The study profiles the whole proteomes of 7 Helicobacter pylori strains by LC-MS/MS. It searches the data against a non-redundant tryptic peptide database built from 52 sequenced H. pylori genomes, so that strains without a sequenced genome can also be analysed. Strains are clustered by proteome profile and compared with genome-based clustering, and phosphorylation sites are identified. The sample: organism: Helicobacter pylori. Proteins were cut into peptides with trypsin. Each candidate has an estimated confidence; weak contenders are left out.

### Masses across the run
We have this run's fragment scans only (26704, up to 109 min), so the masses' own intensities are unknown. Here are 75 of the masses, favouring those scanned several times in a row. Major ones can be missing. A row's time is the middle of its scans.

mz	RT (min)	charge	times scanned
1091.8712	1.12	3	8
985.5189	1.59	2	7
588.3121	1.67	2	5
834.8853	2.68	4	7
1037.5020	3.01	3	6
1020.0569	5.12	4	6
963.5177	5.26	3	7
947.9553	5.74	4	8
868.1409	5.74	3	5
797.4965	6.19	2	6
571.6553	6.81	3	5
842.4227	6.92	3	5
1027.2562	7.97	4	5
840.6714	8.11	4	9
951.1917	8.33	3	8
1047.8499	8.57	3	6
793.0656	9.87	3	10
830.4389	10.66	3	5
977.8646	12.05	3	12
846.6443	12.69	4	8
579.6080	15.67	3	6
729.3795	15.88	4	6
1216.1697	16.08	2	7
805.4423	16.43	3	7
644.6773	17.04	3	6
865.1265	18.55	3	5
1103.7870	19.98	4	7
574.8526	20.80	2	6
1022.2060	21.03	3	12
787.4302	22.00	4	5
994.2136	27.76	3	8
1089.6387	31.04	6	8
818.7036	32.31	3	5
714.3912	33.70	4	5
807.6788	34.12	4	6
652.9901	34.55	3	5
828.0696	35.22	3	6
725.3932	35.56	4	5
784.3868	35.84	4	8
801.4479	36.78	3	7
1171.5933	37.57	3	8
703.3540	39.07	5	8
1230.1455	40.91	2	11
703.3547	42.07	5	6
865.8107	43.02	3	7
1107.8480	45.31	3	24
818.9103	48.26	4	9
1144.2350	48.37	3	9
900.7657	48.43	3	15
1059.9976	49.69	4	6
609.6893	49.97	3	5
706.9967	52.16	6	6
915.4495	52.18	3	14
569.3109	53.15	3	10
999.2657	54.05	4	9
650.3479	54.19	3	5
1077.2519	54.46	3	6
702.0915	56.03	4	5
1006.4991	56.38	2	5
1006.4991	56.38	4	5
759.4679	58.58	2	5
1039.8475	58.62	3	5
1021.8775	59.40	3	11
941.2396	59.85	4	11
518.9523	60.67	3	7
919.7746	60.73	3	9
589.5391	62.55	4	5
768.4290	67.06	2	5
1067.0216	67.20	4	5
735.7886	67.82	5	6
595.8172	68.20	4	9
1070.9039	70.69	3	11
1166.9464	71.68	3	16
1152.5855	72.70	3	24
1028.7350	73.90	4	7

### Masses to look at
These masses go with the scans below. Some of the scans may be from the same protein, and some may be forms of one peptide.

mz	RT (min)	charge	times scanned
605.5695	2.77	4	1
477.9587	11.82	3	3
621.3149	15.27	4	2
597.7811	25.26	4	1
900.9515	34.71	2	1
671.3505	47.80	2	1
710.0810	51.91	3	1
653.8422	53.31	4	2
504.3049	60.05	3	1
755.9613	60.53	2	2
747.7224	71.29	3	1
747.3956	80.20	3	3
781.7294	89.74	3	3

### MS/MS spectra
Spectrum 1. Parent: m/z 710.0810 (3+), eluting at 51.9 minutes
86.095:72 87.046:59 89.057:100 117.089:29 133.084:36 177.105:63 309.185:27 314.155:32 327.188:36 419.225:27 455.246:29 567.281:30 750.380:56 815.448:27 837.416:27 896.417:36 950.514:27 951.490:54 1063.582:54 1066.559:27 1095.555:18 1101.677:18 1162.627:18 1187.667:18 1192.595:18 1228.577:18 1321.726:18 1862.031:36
Proposed sequence: no reliable match

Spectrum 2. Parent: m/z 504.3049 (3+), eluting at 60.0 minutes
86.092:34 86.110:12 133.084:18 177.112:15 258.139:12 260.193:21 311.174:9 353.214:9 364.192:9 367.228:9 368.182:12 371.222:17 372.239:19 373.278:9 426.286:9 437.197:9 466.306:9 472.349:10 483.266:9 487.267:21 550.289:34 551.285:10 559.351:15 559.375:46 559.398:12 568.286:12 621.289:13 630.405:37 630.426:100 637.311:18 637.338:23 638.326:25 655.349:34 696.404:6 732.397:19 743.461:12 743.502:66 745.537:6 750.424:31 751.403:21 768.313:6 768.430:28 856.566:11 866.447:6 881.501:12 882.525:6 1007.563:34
Proposed sequence: NPVGSISLLASVLLK
P(correct): 0.90
Competing matches: none
Source protein: Sensor histidine kinase FlgS (flgS, O25026)
Interpreted peaks: y6 (630.43) | y7 (743.50) | y5 (559.38) | b6-H2O (550.29) | b7 (655.35) | b8-H2O (750.42) | b8 (768.43) | b7-NH3 (638.33) | b7-H2O (637.34) | y2 (260.19) | b8-NH3 (751.40) | b9 (881.50) | b6-NH3 (551.29) | y4 (472.35) | b3 (311.17) | y3 (373.28)

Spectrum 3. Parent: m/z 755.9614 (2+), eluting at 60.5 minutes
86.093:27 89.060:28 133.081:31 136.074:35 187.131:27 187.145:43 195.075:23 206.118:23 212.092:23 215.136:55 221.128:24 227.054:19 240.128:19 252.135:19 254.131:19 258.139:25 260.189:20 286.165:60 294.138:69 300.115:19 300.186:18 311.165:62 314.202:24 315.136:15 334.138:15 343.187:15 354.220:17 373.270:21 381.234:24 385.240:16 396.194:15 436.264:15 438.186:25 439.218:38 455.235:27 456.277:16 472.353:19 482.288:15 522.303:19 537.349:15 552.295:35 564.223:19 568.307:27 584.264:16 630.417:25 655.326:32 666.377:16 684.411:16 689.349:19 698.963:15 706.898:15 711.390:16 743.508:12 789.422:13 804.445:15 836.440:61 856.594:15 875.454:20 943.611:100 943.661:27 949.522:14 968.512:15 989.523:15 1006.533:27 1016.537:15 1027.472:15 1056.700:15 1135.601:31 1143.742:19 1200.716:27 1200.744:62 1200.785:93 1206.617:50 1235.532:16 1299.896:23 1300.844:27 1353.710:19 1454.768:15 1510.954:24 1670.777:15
Same neutral mass as scan 2, at another charge and at about the same time. The peaks in common include that scan's b3, y4, y6 and y7.
Proposed sequence: NPVGSISLLASVLLK
P(correct): 0.99
Competing matches: none
Source protein: Sensor histidine kinase FlgS (flgS, O25026)
Interpreted peaks: y9 (943.61) | y12 (1200.74) | b3 (311.17) | b6 (568.31) | y6 (630.42) | b2-NH3 (195.08) | y4 (472.35) | y11 (1143.74) | y10 (1056.70) | y8 (856.59) | y7 (743.51)

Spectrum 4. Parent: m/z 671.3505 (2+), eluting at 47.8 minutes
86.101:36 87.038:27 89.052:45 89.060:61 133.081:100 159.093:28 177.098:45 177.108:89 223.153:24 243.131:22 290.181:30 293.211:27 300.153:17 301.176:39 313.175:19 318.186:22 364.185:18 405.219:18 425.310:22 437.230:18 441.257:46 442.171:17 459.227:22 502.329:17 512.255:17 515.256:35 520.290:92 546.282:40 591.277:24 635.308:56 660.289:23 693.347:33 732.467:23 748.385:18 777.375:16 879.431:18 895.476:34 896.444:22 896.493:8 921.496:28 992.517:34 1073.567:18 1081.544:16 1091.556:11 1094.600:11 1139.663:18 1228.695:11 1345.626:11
Proposed sequence: LFWFIDPTFR
P(correct): 0.99
Competing matches: none
Source protein: Outer membrane beta-barrel protein HofG (EC547_06850, A0AB37UY95)
Interpreted peaks: y4 (520.29) | y5 (635.31) | y7 (895.48) | imm W (159.09) | y3-H2O (405.22) | y6 (748.39) | y8 (1081.54)

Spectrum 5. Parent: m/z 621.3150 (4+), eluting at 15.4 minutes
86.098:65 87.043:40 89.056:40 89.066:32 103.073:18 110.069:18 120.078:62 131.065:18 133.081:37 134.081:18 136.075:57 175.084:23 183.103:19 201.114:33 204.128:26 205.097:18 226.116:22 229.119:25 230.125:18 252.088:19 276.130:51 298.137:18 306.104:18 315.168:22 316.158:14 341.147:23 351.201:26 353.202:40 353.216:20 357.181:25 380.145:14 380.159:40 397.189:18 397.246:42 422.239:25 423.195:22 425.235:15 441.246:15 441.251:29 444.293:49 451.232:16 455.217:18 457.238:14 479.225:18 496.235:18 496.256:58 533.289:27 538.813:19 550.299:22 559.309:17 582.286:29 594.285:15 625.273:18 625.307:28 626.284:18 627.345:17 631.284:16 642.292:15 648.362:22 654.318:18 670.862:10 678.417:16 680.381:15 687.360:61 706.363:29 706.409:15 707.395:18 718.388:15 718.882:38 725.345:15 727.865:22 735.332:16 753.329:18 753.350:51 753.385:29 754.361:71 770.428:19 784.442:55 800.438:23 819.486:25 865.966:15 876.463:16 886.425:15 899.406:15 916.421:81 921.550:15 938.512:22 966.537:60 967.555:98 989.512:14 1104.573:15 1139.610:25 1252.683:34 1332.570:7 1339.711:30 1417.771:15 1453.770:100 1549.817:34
Proposed sequence: [Carbamidomethyl]-NPQVEQYLNSLTTHLHQAFGK
P(correct): 0.30
Competing matches: none
Source protein: NAD(P)H-dependent oxidoreductase (F7218_07480, A0A5M8VN75), if the peptide is right
Interpreted peaks: y13 (1453.77) | b7 (916.42) | imm L/I (86.10) | imm F (120.08) | y6 (687.36) | b4 (496.26) | imm Y (136.08) | b6 (753.35) | b3-NH3 (380.16) | y13-NH3²⁺ (718.88) | y14-NH3 (1549.82) | y11 (1252.68) | y12 (1339.71) | int(PQVEQ) (582.29) | y3 (351.20) | y10 (1139.61) | y4 (422.24) | y7 (800.44) | int(LNS) (315.17) | y5 (550.30) | b3 (397.19) | b4-NH3 (479.23) | imm H (110.07) | b6-H2O (735.33) | b7-NH3 (899.41) | y13-H2O²⁺ (718.39)

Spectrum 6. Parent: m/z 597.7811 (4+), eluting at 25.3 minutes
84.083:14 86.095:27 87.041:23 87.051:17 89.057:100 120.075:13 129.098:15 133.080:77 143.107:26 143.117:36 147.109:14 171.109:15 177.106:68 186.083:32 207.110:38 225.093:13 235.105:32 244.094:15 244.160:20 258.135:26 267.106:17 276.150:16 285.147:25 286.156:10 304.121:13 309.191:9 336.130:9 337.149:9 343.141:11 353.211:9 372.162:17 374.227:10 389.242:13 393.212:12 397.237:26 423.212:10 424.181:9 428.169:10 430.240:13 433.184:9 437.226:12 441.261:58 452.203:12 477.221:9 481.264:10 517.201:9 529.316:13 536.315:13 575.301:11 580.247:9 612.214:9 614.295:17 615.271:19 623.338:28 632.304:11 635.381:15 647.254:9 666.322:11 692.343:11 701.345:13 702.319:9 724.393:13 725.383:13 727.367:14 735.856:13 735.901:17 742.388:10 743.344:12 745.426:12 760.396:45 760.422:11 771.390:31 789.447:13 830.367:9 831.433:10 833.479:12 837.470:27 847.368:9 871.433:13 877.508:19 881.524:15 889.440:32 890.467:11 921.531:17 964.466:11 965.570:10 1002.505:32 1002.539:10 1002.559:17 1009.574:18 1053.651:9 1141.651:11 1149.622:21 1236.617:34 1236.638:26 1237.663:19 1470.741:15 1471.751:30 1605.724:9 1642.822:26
Proposed sequence: AVNASDGMTASFSFLEHSFLEK
P(correct): 0.99
Competing matches: none
Source protein: GMP synthase [glutamine-hydrolyzing] (guaA, O25165)
Interpreted peaks: y6 (760.40) | a2 (143.12) | y10 (1236.62) | y7 (889.44) | y13²⁺ (771.39) | y5 (623.34) | imm L/I (86.10) | y14 (1642.82) | b7 (615.27) | y2 (276.15) | y12 (1470.74) | y12-NH3²⁺ (727.37) | y4 (536.32) | y3 (389.24) | y12²⁺ (735.86) | y7-H2O (871.43) | y9²⁺ (575.30) | y17-H2O²⁺ (964.47) | y11²⁺ (692.34) | y6-H2O (742.39) | y8 (1002.54) | b9 (847.37)

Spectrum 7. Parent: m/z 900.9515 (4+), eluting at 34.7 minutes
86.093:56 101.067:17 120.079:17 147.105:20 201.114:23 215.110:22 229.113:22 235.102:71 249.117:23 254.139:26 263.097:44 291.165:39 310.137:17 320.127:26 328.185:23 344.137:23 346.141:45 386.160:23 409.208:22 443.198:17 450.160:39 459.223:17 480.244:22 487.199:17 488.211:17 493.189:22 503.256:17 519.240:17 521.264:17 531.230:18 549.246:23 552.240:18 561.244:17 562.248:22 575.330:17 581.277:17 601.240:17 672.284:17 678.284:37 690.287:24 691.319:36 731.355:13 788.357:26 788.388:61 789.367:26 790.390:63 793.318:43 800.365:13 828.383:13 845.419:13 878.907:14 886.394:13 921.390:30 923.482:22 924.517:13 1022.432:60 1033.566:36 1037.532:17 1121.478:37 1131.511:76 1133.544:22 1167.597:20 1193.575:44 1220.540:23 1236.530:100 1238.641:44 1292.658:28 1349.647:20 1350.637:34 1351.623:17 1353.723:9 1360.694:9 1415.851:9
Proposed sequence: WLQAFGLKM[Oxidation]GLC[Carbamidomethyl]FQVLDDIIDVTQDEEESGK
P(correct): 0.90
Competing matches: none
Source protein: a variant or close relative of Polyprenyl synthetase family protein (F7218_04520, A0A7K1P0C9)
Interpreted peaks: y11 (1236.53) | y9 (1022.43) | y7 (793.32) | y3 (291.17) | y10 (1121.48) | y6 (678.28) | y8 (921.39) | y14²⁺ (789.37) | y5 (549.25) | int(VLD) (328.19) | y10-H2O²⁺ (552.24) | imm F (120.08) | y10²⁺ (561.24)
Apparently also in the isolation window: DFTFVC[Carbamidomethyl]PTEIIAFDK, charge 2, m/z 901.94; its peaks: y3 (409.21) | y4 (480.24) | y10 (1193.58) | y11 (1292.66)

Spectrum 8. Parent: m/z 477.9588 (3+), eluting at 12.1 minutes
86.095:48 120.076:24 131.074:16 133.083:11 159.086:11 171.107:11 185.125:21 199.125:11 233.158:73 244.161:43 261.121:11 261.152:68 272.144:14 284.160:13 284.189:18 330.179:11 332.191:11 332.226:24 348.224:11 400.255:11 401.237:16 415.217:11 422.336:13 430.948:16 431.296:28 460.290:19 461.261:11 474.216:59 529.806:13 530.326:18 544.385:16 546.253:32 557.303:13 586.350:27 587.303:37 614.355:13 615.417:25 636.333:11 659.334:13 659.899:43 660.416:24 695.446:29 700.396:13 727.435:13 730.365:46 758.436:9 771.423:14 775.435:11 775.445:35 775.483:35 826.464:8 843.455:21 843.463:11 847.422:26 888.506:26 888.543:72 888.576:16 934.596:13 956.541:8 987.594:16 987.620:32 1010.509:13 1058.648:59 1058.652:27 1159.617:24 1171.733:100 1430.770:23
Proposed sequence: LFLAVLC[Carbamidomethyl]ALVGKK
P(correct): 0.99
Competing matches: none
Source protein: Polyprenyl synthetase family protein (F7218_04520, A0A7K1P0C9)
Interpreted peaks: y11 (1171.73) | y8 (888.54) | y10 (1058.65) | imm L/I (86.10) | y12²⁺ (659.90) | y7 (775.45) | y4 (431.30) | b8 (888.51) | y6 (615.42) | y3 (332.23) | y5 (544.39) | y9 (987.59) | y7-NH3 (758.44)

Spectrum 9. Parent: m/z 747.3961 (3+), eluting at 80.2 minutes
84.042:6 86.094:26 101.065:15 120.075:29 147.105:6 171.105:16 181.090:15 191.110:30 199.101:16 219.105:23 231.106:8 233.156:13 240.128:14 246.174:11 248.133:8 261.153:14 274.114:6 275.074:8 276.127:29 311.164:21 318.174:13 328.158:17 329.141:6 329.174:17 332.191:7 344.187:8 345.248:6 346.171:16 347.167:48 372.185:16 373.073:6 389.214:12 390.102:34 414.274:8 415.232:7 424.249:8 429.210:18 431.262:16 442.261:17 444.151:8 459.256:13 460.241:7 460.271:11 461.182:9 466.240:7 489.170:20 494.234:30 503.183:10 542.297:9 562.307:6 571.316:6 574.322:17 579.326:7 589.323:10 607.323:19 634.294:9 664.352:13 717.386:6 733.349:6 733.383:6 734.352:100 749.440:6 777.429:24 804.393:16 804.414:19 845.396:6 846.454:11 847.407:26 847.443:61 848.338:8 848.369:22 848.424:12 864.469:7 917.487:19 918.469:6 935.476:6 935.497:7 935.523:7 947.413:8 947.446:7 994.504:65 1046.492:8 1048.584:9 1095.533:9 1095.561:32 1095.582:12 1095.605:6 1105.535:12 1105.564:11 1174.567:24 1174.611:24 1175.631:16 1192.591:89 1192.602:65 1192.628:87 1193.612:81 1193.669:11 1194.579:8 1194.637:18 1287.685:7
Proposed sequence: AFQFLGLSALPTFIC[Carbamidomethyl]NDVVK
P(correct): 0.99
Competing matches: none
Source protein: NAD(P)H-dependent oxidoreductase (F7218_07480, A0A5M8VN75)
Interpreted peaks: y6 (734.35) | y10+i (1193.61) | y10 (1192.60) | y8 (994.50) | y7 (847.44) | b3 (347.17) | y9 (1095.56) | b4 (494.23) | imm L/I (86.09) | b7 (777.43) | y10-H2O (1174.61) | b5 (607.32) | b9-H2O (917.49) | y4-H2O (442.26) | y5 (574.32) | int(FLGL) (431.26) | b6 (664.35) | y4 (460.27) | b8-H2O (846.45) | b5-H2O (589.32) | b10 (1048.58) | b9 (935.50) | a5 (579.33) | y11-H2O (1287.69) | b8 (864.47) | y3 (345.25) | b9-NH3 (918.47) | a7 (749.44)

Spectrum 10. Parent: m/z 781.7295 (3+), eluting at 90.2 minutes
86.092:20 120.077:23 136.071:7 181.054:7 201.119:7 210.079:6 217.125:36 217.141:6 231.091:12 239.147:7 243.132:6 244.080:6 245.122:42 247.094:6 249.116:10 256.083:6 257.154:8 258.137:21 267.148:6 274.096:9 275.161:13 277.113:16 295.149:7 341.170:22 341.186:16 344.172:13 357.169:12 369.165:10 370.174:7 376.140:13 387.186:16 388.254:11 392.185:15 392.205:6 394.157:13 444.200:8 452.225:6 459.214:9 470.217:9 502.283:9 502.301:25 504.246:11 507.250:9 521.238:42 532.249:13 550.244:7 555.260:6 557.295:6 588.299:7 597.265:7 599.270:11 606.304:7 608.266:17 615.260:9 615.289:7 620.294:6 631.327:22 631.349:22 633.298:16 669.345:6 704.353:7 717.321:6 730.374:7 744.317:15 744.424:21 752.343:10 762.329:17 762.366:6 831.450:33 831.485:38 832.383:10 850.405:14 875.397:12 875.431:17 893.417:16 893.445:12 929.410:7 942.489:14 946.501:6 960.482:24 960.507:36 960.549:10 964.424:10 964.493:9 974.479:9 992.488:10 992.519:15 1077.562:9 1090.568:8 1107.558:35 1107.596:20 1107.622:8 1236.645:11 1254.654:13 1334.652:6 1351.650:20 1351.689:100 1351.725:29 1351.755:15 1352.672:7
Proposed sequence: ESGIYTEIVPFFESIENIQK
P(correct): 0.99
Competing matches: none
Source protein: a variant or close relative of GMP synthase [glutamine-hydrolyzing] (guaA, O25165)
Interpreted peaks: y11 (1351.69) | int(PFFE) (521.24) | y8 (960.51) | y9 (1107.56) | y7 (831.45) | y4 (502.30) | y5 (631.35) | y6 (744.42) | int(PFFES) (608.27) | b8-H2O (875.43) | b7-H2O (762.33) | b8 (893.42) | b4 (387.19) | b6-H2O (633.30) | y8-H2O (942.49) | b5-H2O (532.25) | y10 (1254.65) | int(YTE) (394.16) | y10-H2O (1236.65) | y3 (388.25) | b9 (992.49) | a9 (964.49) | b9-H2O (974.48) | b5 (550.24) | y11-NH3 (1334.65)

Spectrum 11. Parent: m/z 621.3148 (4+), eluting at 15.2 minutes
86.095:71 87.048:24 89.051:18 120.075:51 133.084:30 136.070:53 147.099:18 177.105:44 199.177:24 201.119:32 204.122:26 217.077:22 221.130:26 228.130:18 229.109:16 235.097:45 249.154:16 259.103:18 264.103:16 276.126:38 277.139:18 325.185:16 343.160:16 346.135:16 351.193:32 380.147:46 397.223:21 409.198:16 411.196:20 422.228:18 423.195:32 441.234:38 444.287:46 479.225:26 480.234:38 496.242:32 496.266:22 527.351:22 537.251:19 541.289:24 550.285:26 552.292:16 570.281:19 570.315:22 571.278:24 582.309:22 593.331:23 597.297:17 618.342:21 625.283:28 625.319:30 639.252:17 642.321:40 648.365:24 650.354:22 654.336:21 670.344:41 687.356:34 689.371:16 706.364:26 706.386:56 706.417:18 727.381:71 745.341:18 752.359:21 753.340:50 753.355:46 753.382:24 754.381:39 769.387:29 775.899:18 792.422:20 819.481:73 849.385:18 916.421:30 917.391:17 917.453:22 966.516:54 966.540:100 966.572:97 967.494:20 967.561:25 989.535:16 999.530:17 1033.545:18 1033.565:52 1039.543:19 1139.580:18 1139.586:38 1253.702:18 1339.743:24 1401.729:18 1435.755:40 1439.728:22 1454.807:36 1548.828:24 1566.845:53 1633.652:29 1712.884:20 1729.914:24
Proposed sequence: not identified

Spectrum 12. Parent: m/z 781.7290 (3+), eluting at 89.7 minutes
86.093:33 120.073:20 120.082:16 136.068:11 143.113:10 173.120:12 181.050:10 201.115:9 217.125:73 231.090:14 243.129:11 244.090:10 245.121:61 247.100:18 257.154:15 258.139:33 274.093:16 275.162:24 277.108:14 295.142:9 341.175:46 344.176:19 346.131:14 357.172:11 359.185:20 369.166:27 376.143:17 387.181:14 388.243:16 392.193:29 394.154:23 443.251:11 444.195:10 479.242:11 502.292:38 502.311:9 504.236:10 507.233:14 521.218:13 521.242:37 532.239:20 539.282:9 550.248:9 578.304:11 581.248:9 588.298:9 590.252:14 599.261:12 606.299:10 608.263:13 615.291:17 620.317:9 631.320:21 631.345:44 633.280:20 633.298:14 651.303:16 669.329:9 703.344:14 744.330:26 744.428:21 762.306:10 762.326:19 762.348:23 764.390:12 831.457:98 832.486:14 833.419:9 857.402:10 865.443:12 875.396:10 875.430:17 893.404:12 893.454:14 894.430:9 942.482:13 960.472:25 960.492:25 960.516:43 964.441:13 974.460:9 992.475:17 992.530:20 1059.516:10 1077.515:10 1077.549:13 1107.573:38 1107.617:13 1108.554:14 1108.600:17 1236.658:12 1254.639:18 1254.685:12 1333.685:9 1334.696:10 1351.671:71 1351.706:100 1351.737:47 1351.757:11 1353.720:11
The same precursor as scan 10. Recurring here: scan 10's y4, y5, y6, y7, y8, y9, y10 and y11.
Proposed sequence: ESGIYTEIVPFFESIENIQK
P(correct): 0.99
Competing matches: none
Source protein: a variant or close relative of GMP synthase [glutamine-hydrolyzing] (guaA, O25165)
Interpreted peaks: y11 (1351.71) | y7 (831.46) | y5 (631.35) | y4 (502.29) | y9 (1107.57) | int(PFFE) (521.24) | y8 (960.49) | y6 (744.43) | b5-H2O (532.24) | b6-H2O (633.28) | b7-H2O (762.33) | y10 (1254.64) | b8-H2O (875.43) | b9 (992.48) | b6 (651.30) | imm F (120.08) | b4 (387.18) | y8-H2O (942.48) | int(TEIV) (443.25) | y11-H2O+i (1334.70) | y11-H2O (1333.69) | b5 (550.25)

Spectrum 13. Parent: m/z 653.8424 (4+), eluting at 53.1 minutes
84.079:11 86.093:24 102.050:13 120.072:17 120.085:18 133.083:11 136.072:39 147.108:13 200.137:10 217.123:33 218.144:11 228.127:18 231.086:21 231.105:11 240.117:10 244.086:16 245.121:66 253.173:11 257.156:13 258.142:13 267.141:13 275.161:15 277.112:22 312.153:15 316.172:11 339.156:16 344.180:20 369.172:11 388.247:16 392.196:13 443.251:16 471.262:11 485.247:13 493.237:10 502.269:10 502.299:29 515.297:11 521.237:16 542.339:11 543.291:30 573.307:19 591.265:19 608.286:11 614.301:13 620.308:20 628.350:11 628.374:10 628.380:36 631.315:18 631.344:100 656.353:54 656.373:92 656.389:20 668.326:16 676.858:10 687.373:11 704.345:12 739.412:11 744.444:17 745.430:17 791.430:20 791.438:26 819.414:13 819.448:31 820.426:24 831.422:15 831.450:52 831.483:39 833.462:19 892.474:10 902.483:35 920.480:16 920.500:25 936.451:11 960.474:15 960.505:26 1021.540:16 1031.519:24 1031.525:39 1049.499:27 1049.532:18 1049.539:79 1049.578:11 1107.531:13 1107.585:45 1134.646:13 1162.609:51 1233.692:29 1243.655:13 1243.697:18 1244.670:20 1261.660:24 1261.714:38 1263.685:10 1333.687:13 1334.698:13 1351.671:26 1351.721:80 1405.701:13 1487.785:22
Against scan 10, this peptide measures about 269.17 Da heavier. Recurring here: that scan's y4, y5, y7, y8 and y11. Moved by the same mass: that scan's b4 to 656.37 (b6 here), b8 to 1162.61 (b10 here), b9 to 1261.66 (b11 here).
Proposed sequence: LRESGIYTEIVPFFESIENIQK
P(correct): 0.99
Competing matches: none
Source protein: a variant or close relative of GMP synthase [glutamine-hydrolyzing] (guaA, O25165)
Interpreted peaks: y5 (631.34) | b6 (656.37) | y7 (831.45) | b10 (1162.61) | y9 (1107.59) | a6 (628.38) | b8-H2O (902.48) | b7 (819.45) | b5 (543.29) | y4 (502.30) | a11 (1233.69) | y8 (960.51) | a7 (791.44) | y11 (1351.67) | b9-H2O (1031.52) | b11 (1261.66) | b13-H2O (1487.79) | b11-NH3 (1244.67) | int(TEI) (344.18) | b10-NH3²⁺ (573.31) | b9 (1049.53) | int(PFFE) (521.24) | b8 (920.48) | int(TEIV) (443.25) | int(PFF) (392.20) | b11-H2O (1243.66) | y2-NH3 (258.14) | y11-H2O (1333.69) | y11-H2O+i (1334.70) | y5²⁺ (316.17) | a5 (515.30)

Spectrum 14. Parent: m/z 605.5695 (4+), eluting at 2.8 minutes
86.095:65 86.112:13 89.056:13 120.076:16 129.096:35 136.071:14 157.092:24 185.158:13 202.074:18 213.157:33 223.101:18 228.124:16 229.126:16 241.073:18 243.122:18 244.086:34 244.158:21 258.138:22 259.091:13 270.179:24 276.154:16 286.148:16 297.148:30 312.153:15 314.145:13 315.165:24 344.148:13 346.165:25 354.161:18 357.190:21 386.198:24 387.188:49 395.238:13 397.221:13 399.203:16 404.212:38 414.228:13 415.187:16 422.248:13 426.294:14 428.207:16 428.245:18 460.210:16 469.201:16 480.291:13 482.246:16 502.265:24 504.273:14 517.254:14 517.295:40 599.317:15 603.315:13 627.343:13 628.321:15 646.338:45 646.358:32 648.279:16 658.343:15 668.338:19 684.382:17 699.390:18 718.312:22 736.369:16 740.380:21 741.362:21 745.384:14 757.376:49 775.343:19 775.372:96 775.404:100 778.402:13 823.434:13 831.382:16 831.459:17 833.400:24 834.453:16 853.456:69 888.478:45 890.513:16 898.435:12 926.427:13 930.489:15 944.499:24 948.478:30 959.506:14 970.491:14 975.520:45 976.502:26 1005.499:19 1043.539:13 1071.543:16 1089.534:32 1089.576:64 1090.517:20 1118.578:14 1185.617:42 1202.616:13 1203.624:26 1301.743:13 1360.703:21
Proposed sequence: GVISYATNQALVINSLEELQEK
P(correct): 0.99
Competing matches: none
Source protein: a variant or close relative of 4-hydroxy-3-methylbut-2-enyl diphosphate reductase (ispH, P65185)
Interpreted peaks: y6 (775.37) | imm L/I (86.10) | y3-NH3 (387.19) | y6-H2O (757.38) | y5 (646.34) | y4 (517.30) | y3 (404.21) | y9 (1089.53) | b5-H2O (502.27) | y3-H2O (386.20) | int(INS) (315.17) | b3 (270.18) | b10 (1005.50) | int(INSL) (428.25) | y2 (276.15) | y5-H2O (628.32) | b11 (1118.58) | int(NQA) (314.15) | y10 (1202.62)

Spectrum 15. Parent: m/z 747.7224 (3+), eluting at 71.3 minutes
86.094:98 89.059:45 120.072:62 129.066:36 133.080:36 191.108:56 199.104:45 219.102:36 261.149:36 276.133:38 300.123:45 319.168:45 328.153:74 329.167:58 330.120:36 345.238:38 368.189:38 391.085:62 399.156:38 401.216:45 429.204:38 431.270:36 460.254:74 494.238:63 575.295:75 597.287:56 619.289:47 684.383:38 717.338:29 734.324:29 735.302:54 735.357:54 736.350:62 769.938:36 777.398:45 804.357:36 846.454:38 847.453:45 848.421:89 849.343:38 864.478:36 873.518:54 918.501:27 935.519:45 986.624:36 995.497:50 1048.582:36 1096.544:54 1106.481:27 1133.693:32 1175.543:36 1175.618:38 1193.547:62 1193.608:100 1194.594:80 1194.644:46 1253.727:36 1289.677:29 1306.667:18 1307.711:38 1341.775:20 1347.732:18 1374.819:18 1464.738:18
Relative to scan 9, this peptide measures about 0.98 Da heavier. Shared peaks include scan 9's b4, b8 and b10. Shifted by that mass: that scan's y5 to 575.30, y7 to 848.42, y8 to 995.50, y9 to 1096.54.
Proposed sequence: AFQFLGLSALPTFIC[Carbamidomethyl]N[Deamidated]DVVK
P(correct): 0.65
Competing matches: none
Source protein: NAD(P)H-dependent oxidoreductase (F7218_07480, A0A5M8VN75), if the peptide is right
Interpreted peaks: y10 (1193.61) | imm L/I (86.09) | y7 (848.42) | y5 (575.30) | b4 (494.24) | b3-H2O (329.17) | y10²⁺ (597.29) | y9 (1096.54) | y8 (995.50) | int(PTFIC[Carbamidomethyl]) (619.29) | b8-H2O (846.45) | b8 (864.48) | b10 (1048.58) | y11 (1306.67) | y13 (1464.74)

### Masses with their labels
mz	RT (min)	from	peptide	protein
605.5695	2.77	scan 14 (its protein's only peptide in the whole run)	GVISYATNQALVINSLEELQEK	a variant or close relative of ispH (rests on one peptide)
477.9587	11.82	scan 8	LFLAVLC[Carbamidomethyl]ALVGKK	Polyprenyl synthetase family protein (A0A7K1P0C9)
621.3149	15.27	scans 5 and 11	[Carbamidomethyl]-NPQVEQYLNSLTTHLHQAFGK (only a guess)	NAD(P)H-dependent oxidoreductase (A0A5M8VN75), if the peptide is right
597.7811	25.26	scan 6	AVNASDGMTASFSFLEHSFLEK	guaA
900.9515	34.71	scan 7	WLQAFGLKM[Oxidation]GLC[Carbamidomethyl]FQVLDDIIDVTQDEEESGK	a variant or close relative of Polyprenyl synthetase family protein (A0A7K1P0C9)
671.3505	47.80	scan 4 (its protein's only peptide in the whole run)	LFWFIDPTFR	Outer membrane beta-barrel protein HofG (A0AB37UY95) (rests on one peptide)
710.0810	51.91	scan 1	no label	-
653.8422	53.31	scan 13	LRESGIYTEIVPFFESIENIQK	a variant or close relative of guaA
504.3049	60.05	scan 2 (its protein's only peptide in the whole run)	NPVGSISLLASVLLK	flgS (rests on one peptide)
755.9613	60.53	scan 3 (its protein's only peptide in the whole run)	NPVGSISLLASVLLK	flgS (rests on one peptide)
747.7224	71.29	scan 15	AFQFLGLSALPTFIC[Carbamidomethyl]N[Deamidated]DVVK (uncertain)	NAD(P)H-dependent oxidoreductase (A0A5M8VN75), if the peptide is right
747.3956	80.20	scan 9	AFQFLGLSALPTFIC[Carbamidomethyl]NDVVK	NAD(P)H-dependent oxidoreductase (A0A5M8VN75)
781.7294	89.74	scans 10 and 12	ESGIYTEIVPFFESIENIQK	a variant or close relative of guaA

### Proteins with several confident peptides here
- Scans 6, 10, 12 and 13: 3 peptides of GMP synthase [glutamine-hydrolyzing] (guaA, O25165) or of its close relatives.
- Scans 7 and 8: 2 peptides of Polyprenyl synthetase family protein (F7218_04520, A0A7K1P0C9) or of its close relatives.